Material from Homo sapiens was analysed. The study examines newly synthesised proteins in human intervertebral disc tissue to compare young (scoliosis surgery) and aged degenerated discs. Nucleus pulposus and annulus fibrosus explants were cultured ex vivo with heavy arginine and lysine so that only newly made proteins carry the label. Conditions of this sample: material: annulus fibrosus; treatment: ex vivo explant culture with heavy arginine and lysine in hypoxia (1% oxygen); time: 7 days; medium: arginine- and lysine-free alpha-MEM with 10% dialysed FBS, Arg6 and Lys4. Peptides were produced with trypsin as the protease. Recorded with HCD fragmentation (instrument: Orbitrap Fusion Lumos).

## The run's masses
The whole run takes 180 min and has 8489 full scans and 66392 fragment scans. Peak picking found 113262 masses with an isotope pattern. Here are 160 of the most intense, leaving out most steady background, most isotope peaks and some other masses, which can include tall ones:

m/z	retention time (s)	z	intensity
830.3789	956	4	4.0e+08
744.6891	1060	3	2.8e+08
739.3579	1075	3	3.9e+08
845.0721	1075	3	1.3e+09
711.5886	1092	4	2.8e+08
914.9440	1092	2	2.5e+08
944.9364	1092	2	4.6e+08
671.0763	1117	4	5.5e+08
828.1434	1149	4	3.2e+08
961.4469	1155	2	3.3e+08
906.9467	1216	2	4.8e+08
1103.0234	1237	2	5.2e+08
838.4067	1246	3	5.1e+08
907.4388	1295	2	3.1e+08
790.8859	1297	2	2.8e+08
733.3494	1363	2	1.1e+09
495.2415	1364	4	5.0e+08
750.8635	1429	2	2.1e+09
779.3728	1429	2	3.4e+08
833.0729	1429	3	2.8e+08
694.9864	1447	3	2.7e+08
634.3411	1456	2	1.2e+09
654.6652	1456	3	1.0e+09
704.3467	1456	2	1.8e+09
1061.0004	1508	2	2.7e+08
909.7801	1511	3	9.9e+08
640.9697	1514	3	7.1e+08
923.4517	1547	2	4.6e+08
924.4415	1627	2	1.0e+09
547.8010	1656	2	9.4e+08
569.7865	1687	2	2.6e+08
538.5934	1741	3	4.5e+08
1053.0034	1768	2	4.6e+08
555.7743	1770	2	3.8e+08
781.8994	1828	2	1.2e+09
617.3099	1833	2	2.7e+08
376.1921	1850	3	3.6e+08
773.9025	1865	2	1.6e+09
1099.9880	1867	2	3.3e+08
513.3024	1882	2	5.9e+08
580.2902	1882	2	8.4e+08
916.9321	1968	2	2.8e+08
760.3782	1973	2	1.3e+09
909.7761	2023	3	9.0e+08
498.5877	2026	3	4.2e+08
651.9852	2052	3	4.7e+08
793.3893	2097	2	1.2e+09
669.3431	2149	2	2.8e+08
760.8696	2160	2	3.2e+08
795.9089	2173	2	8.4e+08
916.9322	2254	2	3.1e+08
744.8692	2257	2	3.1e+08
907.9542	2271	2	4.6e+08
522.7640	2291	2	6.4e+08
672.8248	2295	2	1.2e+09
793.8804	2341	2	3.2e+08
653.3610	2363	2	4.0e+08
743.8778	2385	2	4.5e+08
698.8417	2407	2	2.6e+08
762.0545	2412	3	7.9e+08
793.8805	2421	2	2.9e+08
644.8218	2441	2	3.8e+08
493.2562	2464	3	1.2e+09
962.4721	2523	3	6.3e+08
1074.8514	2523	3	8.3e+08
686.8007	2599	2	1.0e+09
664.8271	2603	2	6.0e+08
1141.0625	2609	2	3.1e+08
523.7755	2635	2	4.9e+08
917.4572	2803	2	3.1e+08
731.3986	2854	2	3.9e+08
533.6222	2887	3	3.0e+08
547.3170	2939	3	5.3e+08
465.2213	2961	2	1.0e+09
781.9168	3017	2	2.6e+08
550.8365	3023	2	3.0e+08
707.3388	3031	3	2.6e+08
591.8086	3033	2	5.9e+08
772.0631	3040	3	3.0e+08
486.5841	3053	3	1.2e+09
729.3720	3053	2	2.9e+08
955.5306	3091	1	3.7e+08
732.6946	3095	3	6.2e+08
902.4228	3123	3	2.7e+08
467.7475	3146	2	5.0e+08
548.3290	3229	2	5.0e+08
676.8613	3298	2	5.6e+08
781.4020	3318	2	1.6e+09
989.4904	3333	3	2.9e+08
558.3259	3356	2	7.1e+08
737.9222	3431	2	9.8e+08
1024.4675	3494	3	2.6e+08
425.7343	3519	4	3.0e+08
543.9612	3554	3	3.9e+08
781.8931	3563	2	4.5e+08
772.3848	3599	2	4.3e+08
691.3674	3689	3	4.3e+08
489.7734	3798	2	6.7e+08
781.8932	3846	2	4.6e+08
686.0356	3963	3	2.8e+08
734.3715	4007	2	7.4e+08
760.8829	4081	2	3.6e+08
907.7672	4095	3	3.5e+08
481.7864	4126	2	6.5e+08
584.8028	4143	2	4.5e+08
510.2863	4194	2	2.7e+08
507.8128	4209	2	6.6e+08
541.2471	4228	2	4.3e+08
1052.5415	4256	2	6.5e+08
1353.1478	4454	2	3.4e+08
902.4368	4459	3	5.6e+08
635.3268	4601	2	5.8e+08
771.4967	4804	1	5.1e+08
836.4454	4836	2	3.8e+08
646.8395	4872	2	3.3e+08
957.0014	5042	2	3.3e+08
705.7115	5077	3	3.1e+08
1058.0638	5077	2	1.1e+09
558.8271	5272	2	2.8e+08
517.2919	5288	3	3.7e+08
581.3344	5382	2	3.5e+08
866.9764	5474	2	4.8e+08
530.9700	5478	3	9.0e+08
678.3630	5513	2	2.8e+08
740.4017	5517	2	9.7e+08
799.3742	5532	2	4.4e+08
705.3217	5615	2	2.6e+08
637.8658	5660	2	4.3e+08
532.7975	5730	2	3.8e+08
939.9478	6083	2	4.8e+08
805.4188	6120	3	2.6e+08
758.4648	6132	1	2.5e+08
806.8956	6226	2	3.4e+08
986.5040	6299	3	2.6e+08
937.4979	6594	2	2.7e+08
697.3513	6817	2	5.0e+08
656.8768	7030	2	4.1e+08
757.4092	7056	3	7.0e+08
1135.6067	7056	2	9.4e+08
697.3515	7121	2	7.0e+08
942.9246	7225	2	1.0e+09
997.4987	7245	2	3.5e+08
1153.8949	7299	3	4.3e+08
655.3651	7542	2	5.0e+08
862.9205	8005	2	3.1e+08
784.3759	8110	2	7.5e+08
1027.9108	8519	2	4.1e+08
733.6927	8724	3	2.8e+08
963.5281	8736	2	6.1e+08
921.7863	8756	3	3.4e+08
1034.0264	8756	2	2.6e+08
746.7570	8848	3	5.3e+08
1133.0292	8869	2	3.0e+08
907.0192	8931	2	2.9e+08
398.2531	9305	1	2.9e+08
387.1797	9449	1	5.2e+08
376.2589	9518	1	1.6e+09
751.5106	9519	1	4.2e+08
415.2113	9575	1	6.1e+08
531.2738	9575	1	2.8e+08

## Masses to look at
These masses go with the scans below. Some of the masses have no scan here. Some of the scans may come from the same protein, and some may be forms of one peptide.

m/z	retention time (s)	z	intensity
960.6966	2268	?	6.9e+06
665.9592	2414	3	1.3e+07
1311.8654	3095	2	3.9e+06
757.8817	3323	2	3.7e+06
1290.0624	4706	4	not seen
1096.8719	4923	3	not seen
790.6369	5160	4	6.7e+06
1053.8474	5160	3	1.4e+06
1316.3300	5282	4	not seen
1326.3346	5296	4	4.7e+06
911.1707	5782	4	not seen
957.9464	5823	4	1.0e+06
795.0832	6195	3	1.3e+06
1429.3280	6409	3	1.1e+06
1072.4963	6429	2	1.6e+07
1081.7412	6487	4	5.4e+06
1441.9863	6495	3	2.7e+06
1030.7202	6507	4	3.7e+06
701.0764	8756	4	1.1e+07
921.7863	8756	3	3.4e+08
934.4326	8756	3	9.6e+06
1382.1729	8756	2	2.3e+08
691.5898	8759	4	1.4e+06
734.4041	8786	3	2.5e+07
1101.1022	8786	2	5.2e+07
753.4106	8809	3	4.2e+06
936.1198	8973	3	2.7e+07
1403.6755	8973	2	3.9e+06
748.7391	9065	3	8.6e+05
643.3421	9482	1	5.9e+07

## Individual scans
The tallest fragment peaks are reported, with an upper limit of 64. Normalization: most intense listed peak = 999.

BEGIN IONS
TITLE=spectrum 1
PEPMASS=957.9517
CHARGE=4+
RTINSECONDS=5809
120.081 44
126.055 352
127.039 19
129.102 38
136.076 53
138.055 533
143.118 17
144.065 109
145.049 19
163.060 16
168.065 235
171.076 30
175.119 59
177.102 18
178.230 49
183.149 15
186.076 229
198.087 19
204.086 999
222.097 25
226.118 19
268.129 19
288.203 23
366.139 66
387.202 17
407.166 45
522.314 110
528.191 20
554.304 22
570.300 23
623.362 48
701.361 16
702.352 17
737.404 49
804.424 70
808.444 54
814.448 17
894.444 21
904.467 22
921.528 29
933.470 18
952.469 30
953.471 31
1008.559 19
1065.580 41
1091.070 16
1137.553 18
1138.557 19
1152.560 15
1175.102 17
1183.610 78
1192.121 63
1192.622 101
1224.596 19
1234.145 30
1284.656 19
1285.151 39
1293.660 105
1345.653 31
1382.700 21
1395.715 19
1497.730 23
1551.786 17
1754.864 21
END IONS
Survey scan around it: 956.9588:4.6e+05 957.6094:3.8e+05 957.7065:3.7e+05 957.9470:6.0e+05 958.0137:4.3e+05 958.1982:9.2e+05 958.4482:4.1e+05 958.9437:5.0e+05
Fragment annotation: y1 +R = 175.119, y2 +L = 288.203, y4 +PH = 522.314, y5 +T = 623.362, y6 +N = 737.404, y7 +A = 808.444, y8 +L = 921.528, y9 +S = 1008.559, y10 +G = 1065.580, y15 = 1551.786, y18^2+ +NSI = 933.470, b7-H2O = 701.361, b7-NH3 = 702.352, b8-H2O = 814.448, a2 = 143.118, ox HexNAc fragment = 138.055, ox HexNAc fragment = 144.065, ox HexNAc-2H2O = 168.065, ox HexNAc-H2O = 186.076, ox HexNAc = 204.086, ox HexHexNAc = 366.139, ox Hex2HexNAc = 528.191, Y0^2+ = 1192.121, Y1^2+ = 1293.660, imm. F = 120.081, Y0^2+ iso1 = 1192.622
Peptide matches:
1) LGLSFNSISAVDNGSLANTPHLR carrying about 1445 Da of N-glycan of unsettled composition, taking the precursor as the M+1 isotope peak	fairly high, 90%
Source protein: Decorin (DCN, P07585)

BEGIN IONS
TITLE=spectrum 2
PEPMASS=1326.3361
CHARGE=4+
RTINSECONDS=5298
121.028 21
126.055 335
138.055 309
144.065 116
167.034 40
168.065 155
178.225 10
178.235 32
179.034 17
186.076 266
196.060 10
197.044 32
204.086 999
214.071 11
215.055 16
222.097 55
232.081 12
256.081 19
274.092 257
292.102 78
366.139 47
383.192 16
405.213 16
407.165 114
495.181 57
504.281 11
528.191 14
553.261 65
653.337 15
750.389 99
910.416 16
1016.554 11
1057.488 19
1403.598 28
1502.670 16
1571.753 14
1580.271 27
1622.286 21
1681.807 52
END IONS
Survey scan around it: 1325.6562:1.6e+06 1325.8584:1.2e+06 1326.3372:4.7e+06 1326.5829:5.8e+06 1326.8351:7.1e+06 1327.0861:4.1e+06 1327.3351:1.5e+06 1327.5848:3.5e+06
Fragment annotation: y6 = 653.337, y7 +P = 750.389, y8 +C(cam) = 910.416, y9 +F = 1057.488, y13 = 1403.598, y14 +V = 1502.670, b3 +YIQ = 405.213, b4 +V = 504.281, b8 = 1016.554, ox HexNAc fragment = 138.055, ox HexNAc fragment = 144.065, ox HexNAc-2H2O = 168.065, ox HexNAc-H2O = 186.076, ox HexNAc = 204.086, ox HexHexNAc = 366.139, ox Hex2HexNAc = 528.191, Y0^2+ = 1580.271, Y1^2+ = 1681.807
Peptide matches:
1) YIQVVYLHNNNISVVGSSDFC(cam)PPGHNTK carrying about 2143 Da of N-glycan of unsettled composition	fairly high, 90%
Source protein: Decorin (DCN, P07585)

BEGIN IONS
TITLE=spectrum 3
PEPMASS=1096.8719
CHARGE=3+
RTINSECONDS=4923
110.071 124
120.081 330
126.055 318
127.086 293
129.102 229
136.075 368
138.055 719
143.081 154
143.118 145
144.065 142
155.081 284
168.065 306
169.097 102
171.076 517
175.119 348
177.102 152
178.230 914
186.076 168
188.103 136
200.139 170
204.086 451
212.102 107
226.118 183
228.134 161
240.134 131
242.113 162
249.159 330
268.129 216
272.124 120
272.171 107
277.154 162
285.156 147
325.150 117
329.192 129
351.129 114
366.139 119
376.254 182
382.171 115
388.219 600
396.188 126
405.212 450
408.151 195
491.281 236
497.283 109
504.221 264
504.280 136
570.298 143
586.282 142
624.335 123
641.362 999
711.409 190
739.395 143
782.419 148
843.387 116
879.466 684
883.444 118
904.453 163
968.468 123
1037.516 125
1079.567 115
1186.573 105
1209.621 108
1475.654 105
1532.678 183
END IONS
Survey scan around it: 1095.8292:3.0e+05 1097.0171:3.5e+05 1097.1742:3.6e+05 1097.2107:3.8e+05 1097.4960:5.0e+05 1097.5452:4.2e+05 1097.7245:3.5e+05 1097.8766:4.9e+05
Fragment annotation: y3 +TKK = 376.254, y4 +N(deam) = 491.281, y7 +PGH = 782.419, y8 +P = 879.466, y10 +FC(cam) = 1186.573, y13 +SSD = 1475.654, y14 +G = 1532.678, b2 +YI = 277.154, b3 +Q = 405.212, b4 +V = 504.280, y1-H2O = 129.102, a2 = 249.159, PPGHN(deam) internal = 504.221, imm. H = 110.071, imm. F = 120.081, imm. Y = 136.075
Peptide matches:
1) YIQVVYLHNNNISVVGSSDFC(cam)PPGHN(deam)TKK	fairly high, 90%
Source protein: Decorin (DCN, P07585)

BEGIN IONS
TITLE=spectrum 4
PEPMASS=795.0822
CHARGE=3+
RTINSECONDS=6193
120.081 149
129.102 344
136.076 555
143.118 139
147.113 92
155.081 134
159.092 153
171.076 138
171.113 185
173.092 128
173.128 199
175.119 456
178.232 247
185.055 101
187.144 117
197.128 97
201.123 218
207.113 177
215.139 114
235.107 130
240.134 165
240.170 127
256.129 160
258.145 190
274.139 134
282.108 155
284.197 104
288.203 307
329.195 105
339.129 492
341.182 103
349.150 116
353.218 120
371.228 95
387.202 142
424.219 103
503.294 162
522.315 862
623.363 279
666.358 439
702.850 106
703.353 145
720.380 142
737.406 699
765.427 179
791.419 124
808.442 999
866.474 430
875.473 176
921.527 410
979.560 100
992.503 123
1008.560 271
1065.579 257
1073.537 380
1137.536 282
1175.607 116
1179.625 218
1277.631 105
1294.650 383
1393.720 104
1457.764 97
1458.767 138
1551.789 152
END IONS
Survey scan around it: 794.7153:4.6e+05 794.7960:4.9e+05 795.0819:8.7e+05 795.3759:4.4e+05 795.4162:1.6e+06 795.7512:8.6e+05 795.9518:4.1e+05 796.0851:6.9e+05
Fragment annotation: y1 +R = 175.119, y2 +L = 288.203, y4 +PH = 522.315, y5 +T = 623.363, y6 +N = 737.406, y7 +A = 808.442, y8 +L = 921.527, y9 +S = 1008.560, y10 +G = 1065.579, y11 +N = 1179.625, y12 +D = 1294.650, y13 +V = 1393.720, y15 +SA = 1551.789, b2 +LG = 171.113, b3 +L = 284.197, b4 +S = 371.228, y6-NH3 = 720.380, y7-NH3 = 791.419, y12-NH3 = 1277.631, b4-H2O = 353.218, a2 = 143.118, LS-CO internal = 173.128, LS internal = 201.123, SF-CO internal = 207.113, SF internal = 235.107, GLS-H2O internal = 240.134, GLS internal = 258.145, SFN internal = 349.150, imm. F = 120.081
Peptide matches:
1) LGLSFNSISAVDNGSLANTPHLR	high, 99%
Source protein: Decorin (DCN, P07585)

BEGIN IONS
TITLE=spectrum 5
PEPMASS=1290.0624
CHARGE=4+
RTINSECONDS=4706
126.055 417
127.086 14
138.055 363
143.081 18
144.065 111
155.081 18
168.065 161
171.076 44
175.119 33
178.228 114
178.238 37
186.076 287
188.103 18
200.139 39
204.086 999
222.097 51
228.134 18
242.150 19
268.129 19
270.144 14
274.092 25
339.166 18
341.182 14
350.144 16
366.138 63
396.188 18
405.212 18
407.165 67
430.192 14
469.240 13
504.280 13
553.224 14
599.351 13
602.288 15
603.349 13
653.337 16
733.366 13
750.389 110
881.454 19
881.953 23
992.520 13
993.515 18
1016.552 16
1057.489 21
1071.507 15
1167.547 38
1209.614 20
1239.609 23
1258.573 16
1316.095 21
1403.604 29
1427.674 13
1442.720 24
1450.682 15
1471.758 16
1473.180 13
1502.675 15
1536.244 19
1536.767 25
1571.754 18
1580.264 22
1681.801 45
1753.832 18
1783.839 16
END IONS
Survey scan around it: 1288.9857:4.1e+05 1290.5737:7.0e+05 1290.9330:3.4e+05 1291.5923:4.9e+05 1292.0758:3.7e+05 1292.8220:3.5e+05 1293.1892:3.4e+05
Fragment annotation: y6 = 653.337, y7 +P = 750.389, y9 +FC(cam) = 1057.489, y13 = 1403.604, y14 +V = 1502.675, b3 +YIQ = 405.212, b4 +V = 504.280, b5 +V = 603.349, b8 +YLH = 1016.552, b12 = 1471.758, y7-NH3 = 733.366, y17-H2O = 1783.839, ox HexNAc fragment = 138.055, ox HexNAc fragment = 144.065, ox HexNAc-2H2O = 168.065, ox HexNAc-H2O = 186.076, ox HexNAc = 204.086, ox HexHexNAc = 366.138, Y0^2+ = 1580.264, Y1^2+ = 1681.801, PG-CO internal = 127.086, PG internal = 155.081, QV-CO internal = 200.139, QV internal = 228.134, IQ internal = 242.150
Peptide matches:
1) YIQVVYLHNNNISVVGSSDFC(cam)PPGHNTK with an N-glycan of about 1997 Da, composition not settled, taking the precursor as the M+1 isotope peak	fairly high, 90%
Source protein: Decorin (DCN, P07585)

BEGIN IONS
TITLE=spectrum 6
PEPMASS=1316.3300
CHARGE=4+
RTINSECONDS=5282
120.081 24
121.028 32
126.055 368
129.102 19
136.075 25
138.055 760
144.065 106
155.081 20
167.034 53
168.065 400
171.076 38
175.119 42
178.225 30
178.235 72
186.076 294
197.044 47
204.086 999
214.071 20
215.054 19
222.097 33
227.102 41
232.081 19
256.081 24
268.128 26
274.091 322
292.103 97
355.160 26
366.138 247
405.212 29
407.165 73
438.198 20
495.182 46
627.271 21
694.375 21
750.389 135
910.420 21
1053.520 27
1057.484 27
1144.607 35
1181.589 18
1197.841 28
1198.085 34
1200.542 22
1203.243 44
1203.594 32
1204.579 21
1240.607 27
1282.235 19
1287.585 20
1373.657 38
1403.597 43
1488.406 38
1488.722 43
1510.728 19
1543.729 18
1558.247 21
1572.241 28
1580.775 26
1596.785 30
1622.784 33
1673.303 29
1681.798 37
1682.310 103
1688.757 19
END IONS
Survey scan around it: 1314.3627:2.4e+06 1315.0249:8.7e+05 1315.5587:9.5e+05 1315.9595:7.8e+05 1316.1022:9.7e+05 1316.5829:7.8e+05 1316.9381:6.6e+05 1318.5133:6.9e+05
Fragment annotation: none made
Peptide matches: not identified

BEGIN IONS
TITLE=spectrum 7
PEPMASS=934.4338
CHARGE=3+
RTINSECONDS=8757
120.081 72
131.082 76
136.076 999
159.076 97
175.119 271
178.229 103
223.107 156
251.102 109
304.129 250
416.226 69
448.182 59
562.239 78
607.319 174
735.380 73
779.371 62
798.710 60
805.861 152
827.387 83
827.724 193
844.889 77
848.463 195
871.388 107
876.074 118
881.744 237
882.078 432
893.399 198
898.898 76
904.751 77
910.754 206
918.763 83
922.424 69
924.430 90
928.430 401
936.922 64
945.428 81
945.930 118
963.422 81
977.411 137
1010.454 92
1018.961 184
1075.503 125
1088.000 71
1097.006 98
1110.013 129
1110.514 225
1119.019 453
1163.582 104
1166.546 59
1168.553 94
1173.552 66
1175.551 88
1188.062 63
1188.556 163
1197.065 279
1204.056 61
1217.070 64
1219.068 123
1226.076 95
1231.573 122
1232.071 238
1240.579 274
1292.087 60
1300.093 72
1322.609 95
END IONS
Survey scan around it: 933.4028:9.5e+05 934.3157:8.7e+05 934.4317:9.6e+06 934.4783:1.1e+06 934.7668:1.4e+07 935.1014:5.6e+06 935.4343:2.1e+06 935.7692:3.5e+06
Fragment annotation: y1 +R = 175.119, y5 = 607.319, y6 +Q = 735.380, y7 +I = 848.463, y13^2+ = 844.889, y15^2+ +SN = 945.428, y16^2+ +F = 1018.961, y17^2+ +L = 1075.503, y18^2+ +S = 1119.019, y19^2+ +V = 1168.553, y20^2+ +G = 1197.065, y21^2+ +S = 1240.579, y21^3+ = 827.387, y22^3+ +Y = 881.744, y23^3+ +S = 910.754, b2 +AS = 159.076, y14-NH3^2+ = 893.399, y15-NH3^2+ = 936.922, y16-NH3^2+ = 1010.454, y18-H2O^2+ = 1110.013, y18-NH3^2+ = 1110.514, y20-H2O^2+ = 1188.062, y20-NH3^2+ = 1188.556, y21-H2O^2+ = 1231.573, y21-NH3^2+ = 1232.071, b3-H2O = 304.129, b5-H2O = 448.182, a2 = 131.082, p-H2O^3+ = 928.430, SY-CO internal = 223.107, SY internal = 251.102, imm. F = 120.081, imm. Y = 136.076, y21^3+ iso1 = 827.724, y22^3+ iso1 = 882.078, y15^2+ iso1 = 945.930
Peptide matches:
1) ASYSGVSLFSNPVQYWEIQPSTFR plus a calcium ion in place of two protons (+37.947 Da), site not determined	fairly high, 90%
Source protein: Decorin (DCN, P07585)

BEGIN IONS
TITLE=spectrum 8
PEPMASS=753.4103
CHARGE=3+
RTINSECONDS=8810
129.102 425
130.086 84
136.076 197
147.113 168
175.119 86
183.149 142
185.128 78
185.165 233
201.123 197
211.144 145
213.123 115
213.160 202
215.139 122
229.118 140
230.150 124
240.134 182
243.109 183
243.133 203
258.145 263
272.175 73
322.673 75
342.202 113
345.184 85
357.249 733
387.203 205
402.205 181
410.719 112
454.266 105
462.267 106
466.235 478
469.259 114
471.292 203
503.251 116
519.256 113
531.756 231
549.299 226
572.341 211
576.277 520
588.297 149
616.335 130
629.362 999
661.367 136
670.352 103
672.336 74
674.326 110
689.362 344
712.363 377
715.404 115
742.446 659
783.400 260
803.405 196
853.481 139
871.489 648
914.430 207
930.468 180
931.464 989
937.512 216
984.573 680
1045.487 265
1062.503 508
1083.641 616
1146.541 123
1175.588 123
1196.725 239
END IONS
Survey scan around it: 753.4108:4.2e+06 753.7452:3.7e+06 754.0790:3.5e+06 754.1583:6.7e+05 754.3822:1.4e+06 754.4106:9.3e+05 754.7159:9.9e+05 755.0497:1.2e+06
Fragment annotation: y1 +K = 147.113, y3 +PL = 357.249, y4 +N = 471.292, y5 +T = 572.341, y6 +G = 629.362, y7 +L = 742.446, y8 +E = 871.489, y9 +I = 984.573, y10 +V = 1083.641, y11 +I = 1196.725, b2 +(cam)-VT = 258.145, b4 +FN = 519.256, b5 +G = 576.277, b6 +L = 689.362, b7 +N = 803.405, b8 +Q = 931.464, b9 +M = 1062.503, b10 +I = 1175.588, y1-NH3 = 130.086, y4-NH3 = 454.266, y8-H2O = 853.481, b2-H2O = 240.134, b3-H2O = 387.203, b6-NH3 = 672.336, b8-NH3 = 914.430, b9-NH3 = 1045.487, a1 = 129.102, a2 = 230.150, a6 = 661.367, PL-CO internal = 183.149, IV-CO internal = 185.165, PL internal = 211.144, IV internal = 213.160, IE-CO internal = 215.139, NQ internal = 243.109, IE internal = 243.133, VIE internal = 342.202
Peptide matches:
1) (cam)-VTFNGLNQMIVIELGTNPLK	very low, 25%
Source protein: Decorin (DCN, P07585), if the peptide is right

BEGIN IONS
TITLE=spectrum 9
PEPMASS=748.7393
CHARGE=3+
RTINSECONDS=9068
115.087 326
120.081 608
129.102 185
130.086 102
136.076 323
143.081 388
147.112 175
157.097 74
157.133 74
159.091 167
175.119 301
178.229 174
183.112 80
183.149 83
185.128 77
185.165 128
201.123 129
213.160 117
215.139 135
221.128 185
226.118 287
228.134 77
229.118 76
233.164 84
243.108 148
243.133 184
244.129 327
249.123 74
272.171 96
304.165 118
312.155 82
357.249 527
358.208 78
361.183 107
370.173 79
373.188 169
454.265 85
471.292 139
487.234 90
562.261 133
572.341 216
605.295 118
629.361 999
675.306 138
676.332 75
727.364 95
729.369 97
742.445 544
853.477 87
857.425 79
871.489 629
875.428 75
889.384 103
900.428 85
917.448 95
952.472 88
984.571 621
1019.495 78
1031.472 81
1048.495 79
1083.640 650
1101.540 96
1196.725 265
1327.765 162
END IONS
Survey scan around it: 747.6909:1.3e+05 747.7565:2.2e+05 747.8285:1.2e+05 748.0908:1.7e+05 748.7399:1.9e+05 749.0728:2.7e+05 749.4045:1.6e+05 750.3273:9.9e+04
Fragment annotation: y1 +K = 147.112, y3 +PL = 357.249, y4 +N = 471.292, y5 +T = 572.341, y6 +G = 629.361, y7 +L = 742.445, y8 +E = 871.489, y9 +I = 984.571, y10 +V = 1083.640, y11 +I = 1196.725, y12 +M = 1327.765, b1 +(carb)-V = 143.081, b2 +T = 244.129, b5 +FNG = 562.261, b8 +LNQ = 917.448, b9 +M = 1048.495, y1-H2O = 129.102, y1-NH3 = 130.086, y4-NH3 = 454.265, y8-H2O = 853.477, b2-H2O = 226.118, b3-H2O = 373.188, b4-H2O = 487.234, b8-NH3 = 900.428, a1 = 115.087, IV-CO internal = 185.165, IV internal = 213.160, IE-CO internal = 215.139, TF-CO internal = 221.128, LN internal = 228.134, NQ internal = 243.108, IE internal = 243.133, TF internal = 249.123, GTNP internal = 370.173, imm. F = 120.081
Peptide matches:
1) (carb)-VTFNGLNQMIVIELGTNPLK	medium, 75%
Source protein: Decorin (DCN, P07585), if the peptide is right

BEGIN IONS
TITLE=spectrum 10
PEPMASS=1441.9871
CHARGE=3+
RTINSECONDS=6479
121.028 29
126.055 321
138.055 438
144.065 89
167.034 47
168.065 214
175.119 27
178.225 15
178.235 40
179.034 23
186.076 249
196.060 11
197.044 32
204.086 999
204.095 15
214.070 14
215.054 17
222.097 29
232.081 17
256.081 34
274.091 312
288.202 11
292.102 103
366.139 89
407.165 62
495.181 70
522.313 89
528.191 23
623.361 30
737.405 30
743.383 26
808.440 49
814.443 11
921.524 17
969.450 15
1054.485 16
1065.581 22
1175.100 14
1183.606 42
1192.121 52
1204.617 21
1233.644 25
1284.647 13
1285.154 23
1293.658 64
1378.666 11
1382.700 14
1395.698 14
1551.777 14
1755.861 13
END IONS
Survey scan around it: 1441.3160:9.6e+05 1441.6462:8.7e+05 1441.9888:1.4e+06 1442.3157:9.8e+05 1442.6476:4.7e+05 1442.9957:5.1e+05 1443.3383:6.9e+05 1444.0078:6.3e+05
Fragment annotation: y1 +R = 175.119, y2 +L = 288.202, y4 +PH = 522.313, y5 +T = 623.361, y6 +N = 737.405, y7 +A = 808.440, y8 +L = 921.524, y10 +GS = 1065.581, y15 = 1551.777, b12 = 1204.617, b8-H2O = 814.443, ox HexNAc fragment = 138.055, ox HexNAc fragment = 144.065, ox HexNAc-2H2O = 168.065, ox HexNAc-H2O = 186.076, ox HexNAc = 204.086, ox HexHexNAc = 366.139, ox Hex2HexNAc = 528.191, Y0^2+ = 1192.121, Y1^2+ = 1293.658
Peptide matches:
1) LGLSFNSISAVDNGSLANTPHLR carrying about 1940 Da of N-glycan of unsettled composition, taking the precursor as the M+1 isotope peak	fairly high, 90%
Source protein: Decorin (DCN, P07585)

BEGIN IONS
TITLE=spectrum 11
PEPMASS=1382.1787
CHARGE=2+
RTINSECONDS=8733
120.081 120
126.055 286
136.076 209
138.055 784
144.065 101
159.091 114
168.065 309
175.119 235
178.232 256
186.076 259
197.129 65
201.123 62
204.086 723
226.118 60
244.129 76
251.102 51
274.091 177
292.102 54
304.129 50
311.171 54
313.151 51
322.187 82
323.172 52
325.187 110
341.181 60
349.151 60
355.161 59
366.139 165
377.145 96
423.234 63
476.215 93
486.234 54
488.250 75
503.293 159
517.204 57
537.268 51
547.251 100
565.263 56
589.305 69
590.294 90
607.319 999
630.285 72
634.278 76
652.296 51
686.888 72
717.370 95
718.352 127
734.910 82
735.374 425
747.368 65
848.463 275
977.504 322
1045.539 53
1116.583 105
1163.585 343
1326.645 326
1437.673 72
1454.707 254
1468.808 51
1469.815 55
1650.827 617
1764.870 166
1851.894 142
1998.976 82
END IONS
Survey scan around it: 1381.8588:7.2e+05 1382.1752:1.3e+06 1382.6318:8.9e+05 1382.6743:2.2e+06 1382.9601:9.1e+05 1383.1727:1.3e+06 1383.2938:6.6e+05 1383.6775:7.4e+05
Against scan 7, this peptide measures about 37.94 Da lighter. The peaks in common include scan 7's y1, y5, y6 and y7.
Fragment annotation: y1 +R = 175.119, y2 +F = 322.187, y3 +T = 423.234, y5 +PS = 607.319, y6 +Q = 735.374, y7 +I = 848.463, y8 +E = 977.504, y9 +W = 1163.585, y10 +Y = 1326.645, y11 +Q = 1454.707, y13 +PV = 1650.827, y14 +N = 1764.870, y15 +S = 1851.894, y16 +F = 1998.976, b6 = 565.263, b7 +S = 652.296, y5-H2O = 589.305, y5-NH3 = 590.294, y6-H2O = 717.370, y6-NH3 = 718.352, b3-H2O = 304.129, b6-H2O = 547.251, b7-H2O = 634.278, b8-H2O = 747.368, a6 = 537.268, PV internal = 197.129, SL internal = 201.123, QP internal = 226.118, SGV internal = 244.129, SY internal = 251.102, NPV internal = 311.171, QPS internal = 313.151, PVQ internal = 325.187, FSN internal = 349.151, PVQY internal = 488.250, imm. F = 120.081, imm. Y = 136.076, imm. W = 159.091
Peptide matches:
1) ASYSGVSLFSNPVQYWEIQPSTFR	high, 99%
Source protein: Decorin (DCN, P07585)

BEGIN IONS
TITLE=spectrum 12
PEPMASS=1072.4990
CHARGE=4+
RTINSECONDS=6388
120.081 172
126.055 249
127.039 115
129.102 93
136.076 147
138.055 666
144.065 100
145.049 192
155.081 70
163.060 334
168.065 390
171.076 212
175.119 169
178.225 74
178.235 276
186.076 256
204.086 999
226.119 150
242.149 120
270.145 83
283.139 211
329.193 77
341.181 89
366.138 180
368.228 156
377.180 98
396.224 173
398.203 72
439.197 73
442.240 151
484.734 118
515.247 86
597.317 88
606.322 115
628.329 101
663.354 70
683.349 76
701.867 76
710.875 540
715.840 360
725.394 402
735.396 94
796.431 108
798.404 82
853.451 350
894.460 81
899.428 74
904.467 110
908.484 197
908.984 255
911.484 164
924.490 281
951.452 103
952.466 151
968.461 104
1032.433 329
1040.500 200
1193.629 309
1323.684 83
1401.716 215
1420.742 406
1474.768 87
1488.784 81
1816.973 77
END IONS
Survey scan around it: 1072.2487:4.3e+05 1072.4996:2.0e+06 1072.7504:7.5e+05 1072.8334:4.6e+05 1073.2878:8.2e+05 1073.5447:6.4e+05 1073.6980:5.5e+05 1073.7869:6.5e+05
Fragment annotation: none made
Peptide matches: not identified

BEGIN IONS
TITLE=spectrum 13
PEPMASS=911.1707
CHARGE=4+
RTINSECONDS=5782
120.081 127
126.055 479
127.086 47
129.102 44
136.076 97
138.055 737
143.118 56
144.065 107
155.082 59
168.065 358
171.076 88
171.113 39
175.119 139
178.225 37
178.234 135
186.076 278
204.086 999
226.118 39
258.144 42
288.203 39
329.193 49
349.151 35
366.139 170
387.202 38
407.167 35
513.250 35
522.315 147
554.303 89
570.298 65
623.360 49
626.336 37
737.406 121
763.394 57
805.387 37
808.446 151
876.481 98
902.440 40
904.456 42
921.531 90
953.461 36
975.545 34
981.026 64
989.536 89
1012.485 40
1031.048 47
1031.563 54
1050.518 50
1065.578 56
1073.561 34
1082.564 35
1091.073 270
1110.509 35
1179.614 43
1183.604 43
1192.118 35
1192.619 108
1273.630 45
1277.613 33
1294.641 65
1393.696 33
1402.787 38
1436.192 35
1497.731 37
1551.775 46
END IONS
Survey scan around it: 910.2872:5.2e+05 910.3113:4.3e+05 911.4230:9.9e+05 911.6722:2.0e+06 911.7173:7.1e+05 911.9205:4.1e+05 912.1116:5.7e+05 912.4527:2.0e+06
Fragment annotation: none made
Peptide matches: unknown

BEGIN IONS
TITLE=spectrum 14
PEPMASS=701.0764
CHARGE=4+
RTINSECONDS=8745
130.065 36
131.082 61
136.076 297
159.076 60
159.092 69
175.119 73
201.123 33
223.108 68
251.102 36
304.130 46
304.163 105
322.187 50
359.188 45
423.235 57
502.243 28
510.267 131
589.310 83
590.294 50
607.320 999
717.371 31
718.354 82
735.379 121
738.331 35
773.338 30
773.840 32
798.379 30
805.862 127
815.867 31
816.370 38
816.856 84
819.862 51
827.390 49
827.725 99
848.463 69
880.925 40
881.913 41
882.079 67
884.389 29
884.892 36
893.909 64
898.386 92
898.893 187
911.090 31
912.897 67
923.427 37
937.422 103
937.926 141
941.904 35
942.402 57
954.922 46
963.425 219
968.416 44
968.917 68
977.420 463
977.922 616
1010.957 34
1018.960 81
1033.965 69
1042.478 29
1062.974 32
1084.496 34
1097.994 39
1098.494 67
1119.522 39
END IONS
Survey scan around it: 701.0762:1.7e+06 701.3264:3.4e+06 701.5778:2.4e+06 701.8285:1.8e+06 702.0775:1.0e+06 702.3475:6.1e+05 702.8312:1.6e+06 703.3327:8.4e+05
Fragment annotation: y1 +R = 175.119, y2 +F = 322.187, y3 +T = 423.235, y4 +S = 510.267, y5 +P = 607.320, y5^2+ = 304.163, y6 +Q = 735.379, y7 +I = 848.463, y16^2+ = 1018.960, b2 +AS = 159.076, y5-H2O = 589.310, y5-NH3 = 590.294, y6-H2O = 717.371, y6-NH3 = 718.354, y6-H2O^2+ = 359.188, b3-H2O = 304.130, a2 = 131.082, SL internal = 201.123, SY-CO internal = 223.108, SY internal = 251.102, imm. Y = 136.076, imm. W = 159.092
Peptide matches:
1) ASYSGVSLFSNPVQYWEIQPSTFR and a calcium ion in place of two protons (+37.947 Da), position not fixed by the fragments	low, 40%
Source protein: Decorin (DCN, P07585), if the peptide is right

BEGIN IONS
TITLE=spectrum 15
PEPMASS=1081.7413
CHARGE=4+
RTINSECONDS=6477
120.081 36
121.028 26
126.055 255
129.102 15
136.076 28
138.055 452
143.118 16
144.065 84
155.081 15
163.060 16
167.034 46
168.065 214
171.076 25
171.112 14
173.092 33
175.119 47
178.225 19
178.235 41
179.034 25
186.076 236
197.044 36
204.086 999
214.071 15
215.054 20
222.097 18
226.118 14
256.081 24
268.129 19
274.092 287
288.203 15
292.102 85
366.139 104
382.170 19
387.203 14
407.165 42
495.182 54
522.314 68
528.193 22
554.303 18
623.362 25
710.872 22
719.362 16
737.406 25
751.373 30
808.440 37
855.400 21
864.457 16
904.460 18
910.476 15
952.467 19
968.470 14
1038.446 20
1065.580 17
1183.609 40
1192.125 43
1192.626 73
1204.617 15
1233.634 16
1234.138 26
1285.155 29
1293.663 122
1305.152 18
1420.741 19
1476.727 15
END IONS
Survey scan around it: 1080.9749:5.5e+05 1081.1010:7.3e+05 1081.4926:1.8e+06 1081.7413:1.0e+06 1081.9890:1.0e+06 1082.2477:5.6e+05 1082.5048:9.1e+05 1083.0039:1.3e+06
Fragment annotation: y1 +R = 175.119, y2 +L = 288.203, y4 +PH = 522.314, y5 +T = 623.362, y6 +N = 737.406, y7 +A = 808.440, y10 +GSL = 1065.580, b2 +LG = 171.112, b12 = 1204.617, a2 = 143.118, ox HexNAc fragment = 138.055, ox HexNAc fragment = 144.065, ox HexNAc-2H2O = 168.065, ox HexNAc-H2O = 186.076, ox HexNAc = 204.086, ox NeuAc-H2O = 274.092, ox NeuAc = 292.102, ox HexHexNAc = 366.139, ox Hex2HexNAc = 528.193, Y0^2+ = 1192.125, Y1^2+ = 1293.663, imm. F = 120.081, Y0^2+ iso1 = 1192.626
Peptide matches:
1) LGLSFNSISAVDN(HexNAc5Hex3Fuc1NeuAc1)GSLANTPHLR with an M+2 precursor	fairly high, 90%
Source protein: Decorin (DCN, P07585)

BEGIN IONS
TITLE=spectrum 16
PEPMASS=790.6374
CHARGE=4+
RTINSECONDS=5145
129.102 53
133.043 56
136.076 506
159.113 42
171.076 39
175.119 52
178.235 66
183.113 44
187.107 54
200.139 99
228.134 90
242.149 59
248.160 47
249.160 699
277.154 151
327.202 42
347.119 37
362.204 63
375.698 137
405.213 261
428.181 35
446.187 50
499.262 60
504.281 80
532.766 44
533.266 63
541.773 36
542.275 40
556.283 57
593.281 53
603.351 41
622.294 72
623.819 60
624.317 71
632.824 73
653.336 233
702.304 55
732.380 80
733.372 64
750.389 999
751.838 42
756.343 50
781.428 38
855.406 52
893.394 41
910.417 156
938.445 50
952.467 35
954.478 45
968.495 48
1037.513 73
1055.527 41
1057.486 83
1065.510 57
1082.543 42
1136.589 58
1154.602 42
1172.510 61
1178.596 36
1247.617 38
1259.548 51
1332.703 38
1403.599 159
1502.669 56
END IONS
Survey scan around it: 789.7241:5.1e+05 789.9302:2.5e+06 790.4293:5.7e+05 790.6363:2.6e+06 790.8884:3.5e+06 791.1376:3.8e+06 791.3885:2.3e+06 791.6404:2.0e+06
Against scan 3, the neutral mass is about 129.07 Da lighter. Shared peaks include that scan's b2, b3 and b4. Moved by the same mass: that scan's y4 to 362.204 (y3 here), y7 to 653.336 (y6 here), y8 to 750.389 (y7 here), y10 to 1057.486 (y9 here), y14 to 1403.599 (y13 here).
Fragment annotation: y2 +TK = 248.160, y3 +N = 362.204, y4 +H = 499.262, y5 +G = 556.283, y6 +P = 653.336, y7 +P = 750.389, y7^2+ = 375.698, y8 +C(cam) = 910.417, y9 +F = 1057.486, y10 +D = 1172.510, y11 +S = 1259.548, y13 +GS = 1403.599, y13^2+ = 702.304, y14 +V = 1502.669, y14^2+ = 751.838, b2 +YI = 277.154, b3 +Q = 405.213, b4 +V = 504.281, b5 +V = 603.351, y1-H2O = 129.102, y7-H2O = 732.380, y8-NH3 = 893.394, a2 = 249.160, SV-CO internal = 159.113, SV internal = 187.107, QV-CO internal = 200.139, QV internal = 228.134, IQ internal = 242.149, QVV internal = 327.202, GSSD internal = 347.119, imm. C(cam) = 133.043, imm. Y = 136.076
Peptide matches:
1) YIQVVYLHNNNISVVGSSDFC(cam)PPGHNTK	high, 99%
Source protein: Decorin (DCN, P07585)

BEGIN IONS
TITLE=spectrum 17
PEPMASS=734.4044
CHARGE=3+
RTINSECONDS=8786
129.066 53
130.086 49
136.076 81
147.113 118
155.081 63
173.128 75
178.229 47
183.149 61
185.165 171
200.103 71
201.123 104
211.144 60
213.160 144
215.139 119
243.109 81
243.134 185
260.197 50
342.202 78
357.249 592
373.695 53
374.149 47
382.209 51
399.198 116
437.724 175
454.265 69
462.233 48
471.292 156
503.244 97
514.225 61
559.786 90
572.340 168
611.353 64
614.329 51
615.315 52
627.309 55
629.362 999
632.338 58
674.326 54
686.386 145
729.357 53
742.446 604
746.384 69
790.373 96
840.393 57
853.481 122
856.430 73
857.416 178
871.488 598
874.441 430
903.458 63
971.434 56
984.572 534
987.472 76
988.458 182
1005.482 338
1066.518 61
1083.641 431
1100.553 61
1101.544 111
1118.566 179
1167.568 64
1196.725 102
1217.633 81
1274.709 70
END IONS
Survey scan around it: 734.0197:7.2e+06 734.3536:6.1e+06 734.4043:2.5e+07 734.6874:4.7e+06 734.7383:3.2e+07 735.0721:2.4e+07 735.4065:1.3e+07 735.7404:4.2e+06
Fragment annotation: y1 +K = 147.113, y2 +L = 260.197, y3 +P = 357.249, y4 +N = 471.292, y5 +T = 572.340, y6 +G = 629.362, y7 +L = 742.446, y8 +E = 871.488, y9 +I = 984.572, y10 +V = 1083.641, y11 +I = 1196.725, b2 +VT = 201.123, b4 +FN = 462.233, b6 +GL = 632.338, b7 +N = 746.384, b8 +Q = 874.441, b9 +M = 1005.482, b10 +I = 1118.566, b11 +V = 1217.633, y1-NH3 = 130.086, y4-NH3 = 454.265, y6-H2O = 611.353, y8-H2O = 853.481, b6-H2O = 614.329, b6-NH3 = 615.315, b7-NH3 = 729.357, b8-H2O = 856.430, b8-NH3 = 857.416, b9-H2O = 987.472, b9-NH3 = 988.458, b10-H2O = 1100.553, b10-NH3 = 1101.544, a2 = 173.128, PL-CO internal = 183.149, IV-CO internal = 185.165, PL internal = 211.144, IV internal = 213.160, IE-CO internal = 215.139, NQ internal = 243.109, IE internal = 243.134, VIE internal = 342.202, NQM internal = 374.149, NGLN internal = 399.198
Peptide matches:
1) VTFNGLNQMIVIELGTNPLK	high, 99%
Source protein: Decorin (DCN, P07585)

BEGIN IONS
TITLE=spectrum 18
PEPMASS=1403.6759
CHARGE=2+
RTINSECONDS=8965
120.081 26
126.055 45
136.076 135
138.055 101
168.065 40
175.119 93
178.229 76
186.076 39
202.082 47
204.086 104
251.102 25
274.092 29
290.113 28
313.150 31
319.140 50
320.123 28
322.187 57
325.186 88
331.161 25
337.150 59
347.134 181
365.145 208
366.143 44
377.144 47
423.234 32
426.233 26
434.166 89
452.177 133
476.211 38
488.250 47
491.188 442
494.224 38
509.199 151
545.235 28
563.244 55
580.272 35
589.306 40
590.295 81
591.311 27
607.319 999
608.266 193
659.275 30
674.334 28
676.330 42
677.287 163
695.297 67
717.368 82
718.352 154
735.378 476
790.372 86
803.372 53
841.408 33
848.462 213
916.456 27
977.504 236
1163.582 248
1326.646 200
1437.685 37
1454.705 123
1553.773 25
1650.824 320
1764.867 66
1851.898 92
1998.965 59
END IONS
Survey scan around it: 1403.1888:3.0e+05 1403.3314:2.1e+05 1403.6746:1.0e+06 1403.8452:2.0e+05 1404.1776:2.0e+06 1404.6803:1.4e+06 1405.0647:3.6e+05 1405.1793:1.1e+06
Compared with scan 11, this peptide measures about 42.99 Da heavier. Shared peaks include scan 11's y8, y9, y10, y11, y13, y14, y15 and y16. Moved by the same mass: scan 11's b6 to 608.266, b7 to 695.297.
Fragment annotation: y1 +R = 175.119, y2 +F = 322.187, y3 +T = 423.234, y5 +PS = 607.319, y6 +Q = 735.378, y7 +I = 848.462, y8 +E = 977.504, y9 +W = 1163.582, y10 +Y = 1326.646, y11 +Q = 1454.705, y12 +V = 1553.773, y13 +P = 1650.824, y14 +N = 1764.867, y15 +S = 1851.898, y16 +F = 1998.965, b2 +(carb)-AS = 202.082, b3 +Y = 365.145, b4 +S = 452.177, b5 +G = 509.199, b6 +V = 608.266, b7 +S = 695.297, y5-H2O = 589.306, y5-NH3 = 590.295, y6-H2O = 717.368, y6-NH3 = 718.352, y11-NH3 = 1437.685, b3-H2O = 347.134, b4-H2O = 434.166, b5-H2O = 491.188, b7-H2O = 677.287, b8-H2O = 790.372, a3 = 337.150, a6 = 580.272, SY internal = 251.102, QPS internal = 313.150, PVQ internal = 325.186, SGVS internal = 331.161, IQPS internal = 426.233, PVQY internal = 488.250, PVQYWE internal = 803.372, imm. F = 120.081, imm. Y = 136.076
Peptide matches:
1) (carb)-ASYSGVSLFSNPVQYWEIQPSTFR	fairly high, 90%
Source protein: Decorin (DCN, P07585)

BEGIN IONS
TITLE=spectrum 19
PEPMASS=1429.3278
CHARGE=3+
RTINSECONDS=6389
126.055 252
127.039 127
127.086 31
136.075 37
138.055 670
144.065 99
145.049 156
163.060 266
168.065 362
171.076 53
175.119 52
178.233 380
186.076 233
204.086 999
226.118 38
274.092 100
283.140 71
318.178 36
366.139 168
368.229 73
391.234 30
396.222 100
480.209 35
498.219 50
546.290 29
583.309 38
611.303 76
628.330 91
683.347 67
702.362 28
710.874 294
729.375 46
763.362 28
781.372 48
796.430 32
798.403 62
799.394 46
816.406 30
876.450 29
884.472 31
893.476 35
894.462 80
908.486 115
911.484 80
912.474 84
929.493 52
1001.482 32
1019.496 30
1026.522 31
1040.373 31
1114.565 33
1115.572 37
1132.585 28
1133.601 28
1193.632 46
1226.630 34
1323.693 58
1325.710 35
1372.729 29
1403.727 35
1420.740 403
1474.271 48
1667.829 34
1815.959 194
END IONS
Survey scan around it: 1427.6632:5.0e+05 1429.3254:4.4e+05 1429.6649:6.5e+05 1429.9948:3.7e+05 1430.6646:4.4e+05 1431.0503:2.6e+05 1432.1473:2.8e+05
Fragment annotation: y3 +GNK = 318.178, y5 +LD = 546.290, y6 +H = 683.347, y7 +L = 796.430, y9 +TE = 1026.522, y11 +SL = 1226.630, y12 +P = 1323.693, y13 +P = 1420.740, y13^2+ = 710.874, y17 = 1815.959, y17^2+ = 908.486, b6 = 628.330, b7 +T = 729.375, b8 +S = 816.406, b9 +I = 929.493, y13-NH3^2+ = 702.362, b5-NH3 = 498.219, b6-NH3 = 611.303, b8-H2O = 798.403, b9-H2O = 911.484, b9-NH3 = 912.474, ox HexNAc fragment = 138.055, ox HexNAc fragment = 144.065, ox HexNAc-2H2O = 168.065, ox HexNAc-H2O = 186.076, ox HexNAc = 204.086, ox HexHexNAc = 366.139, Y0^2+ = 1372.729, Y1^2+ = 1474.271, PQ internal = 226.118, PQG internal = 283.140, IPQG internal = 396.222
Peptide matches:
1) IADTN(HexNAc2Hex7)ITSIPQGLPPSLTELHLDGNK with an M+1 precursor	fairly high, 90%
Source protein: Decorin (DCN, P07585)

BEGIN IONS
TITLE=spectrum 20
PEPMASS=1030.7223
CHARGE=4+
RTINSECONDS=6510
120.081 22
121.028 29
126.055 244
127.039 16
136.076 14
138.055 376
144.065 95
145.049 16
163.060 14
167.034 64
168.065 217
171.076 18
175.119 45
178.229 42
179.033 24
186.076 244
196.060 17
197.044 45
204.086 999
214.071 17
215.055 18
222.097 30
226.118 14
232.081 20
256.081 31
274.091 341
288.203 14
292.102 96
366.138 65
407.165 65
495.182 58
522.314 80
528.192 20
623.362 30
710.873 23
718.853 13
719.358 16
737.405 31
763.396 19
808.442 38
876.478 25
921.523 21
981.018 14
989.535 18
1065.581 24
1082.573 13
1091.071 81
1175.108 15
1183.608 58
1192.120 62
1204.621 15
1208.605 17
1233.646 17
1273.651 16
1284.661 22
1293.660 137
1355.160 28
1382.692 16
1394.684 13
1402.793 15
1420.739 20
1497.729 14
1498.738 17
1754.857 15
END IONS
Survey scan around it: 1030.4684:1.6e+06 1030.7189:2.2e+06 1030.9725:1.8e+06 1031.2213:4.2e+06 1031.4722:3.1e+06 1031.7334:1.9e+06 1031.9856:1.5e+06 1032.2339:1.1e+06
Fragment annotation: y1 +R = 175.119, y2 +L = 288.203, y4 +PH = 522.314, y5 +T = 623.362, y6 +N = 737.405, y7 +A = 808.442, y8 +L = 921.523, y10 +GS = 1065.581, b12 = 1204.621, ox HexNAc fragment = 138.055, ox HexNAc fragment = 144.065, ox HexNAc-2H2O = 168.065, ox HexNAc-H2O = 186.076, ox HexNAc = 204.086, ox HexHexNAc = 366.138, ox Hex2HexNAc = 528.192, Y0^2+ = 1192.120, Y1^2+ = 1293.660, imm. F = 120.081
Peptide matches:
1) LGLSFNSISAVDNGSLANTPHLR, glycosylated (about 1737 Da of glycan, composition uncertain)	fairly high, 90%
Source protein: Decorin (DCN, P07585)

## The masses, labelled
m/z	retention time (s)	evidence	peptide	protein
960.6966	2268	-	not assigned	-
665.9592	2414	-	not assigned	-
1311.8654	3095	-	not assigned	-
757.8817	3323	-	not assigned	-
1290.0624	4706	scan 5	YIQVVYLHNNNISVVGSSDFC(cam)PPGHNTK, glycosylated (about 1997 Da of glycan, composition uncertain), taking the precursor as the M+1 isotope peak	DCN
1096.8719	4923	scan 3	YIQVVYLHNNNISVVGSSDFC(cam)PPGHN(deam)TKK	DCN
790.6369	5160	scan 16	YIQVVYLHNNNISVVGSSDFC(cam)PPGHNTK	DCN
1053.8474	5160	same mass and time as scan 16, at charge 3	YIQVVYLHNNNISVVGSSDFC(cam)PPGHNTK	DCN
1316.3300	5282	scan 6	not assigned	-
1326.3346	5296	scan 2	YIQVVYLHNNNISVVGSSDFC(cam)PPGHNTK with an N-glycan of about 2143 Da, composition not settled	DCN
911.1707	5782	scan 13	not assigned	-
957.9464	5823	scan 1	LGLSFNSISAVDNGSLANTPHLR with an N-glycan of about 1445 Da, composition not settled, taking the precursor as the M+1 isotope peak	DCN
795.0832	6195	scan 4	LGLSFNSISAVDNGSLANTPHLR	DCN
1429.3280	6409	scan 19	IADTN(HexNAc2Hex7)ITSIPQGLPPSLTELHLDGNK with an M+1 precursor	DCN
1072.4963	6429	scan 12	not assigned	-
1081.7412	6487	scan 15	LGLSFNSISAVDN(HexNAc5Hex3Fuc1NeuAc1)GSLANTPHLR with an M+2 precursor	DCN
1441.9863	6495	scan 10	LGLSFNSISAVDNGSLANTPHLR carrying about 1940 Da of N-glycan of unsettled composition, taking the precursor as the M+1 isotope peak	DCN
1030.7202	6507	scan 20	LGLSFNSISAVDNGSLANTPHLR with an N-glycan of about 1737 Da, composition not settled	DCN
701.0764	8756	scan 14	ASYSGVSLFSNPVQYWEIQPSTFR with a calcium ion in place of two protons (+37.947 Da) (unlocalised) (only a guess)	DCN, if the peptide is right
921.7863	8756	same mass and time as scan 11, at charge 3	ASYSGVSLFSNPVQYWEIQPSTFR	DCN
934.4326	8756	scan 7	ASYSGVSLFSNPVQYWEIQPSTFR + a calcium ion in place of two protons (+37.947 Da) (site open)	DCN
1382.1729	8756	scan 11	ASYSGVSLFSNPVQYWEIQPSTFR	DCN
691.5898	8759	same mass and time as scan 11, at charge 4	ASYSGVSLFSNPVQYWEIQPSTFR	DCN
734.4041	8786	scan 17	VTFNGLNQMIVIELGTNPLK	DCN
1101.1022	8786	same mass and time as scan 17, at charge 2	VTFNGLNQMIVIELGTNPLK	DCN
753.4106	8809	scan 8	(cam)-VTFNGLNQMIVIELGTNPLK (only a guess)	DCN, if the peptide is right
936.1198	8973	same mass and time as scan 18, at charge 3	(carb)-ASYSGVSLFSNPVQYWEIQPSTFR	DCN
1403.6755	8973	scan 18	(carb)-ASYSGVSLFSNPVQYWEIQPSTFR	DCN
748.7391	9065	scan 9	(carb)-VTFNGLNQMIVIELGTNPLK (uncertain)	DCN, if the peptide is right
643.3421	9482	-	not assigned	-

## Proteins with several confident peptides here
- Scans 1, 2, 3, 4, 5, 7, 10, 11, 15, 16, 17, 18, 19 and 20: 6 peptides of Decorin (DCN, P07585). These scans cover residues 168-187, 207-232, 250-272 and 293-345 of its 359 residues. Scans 8, 9 and 14 may belong here too.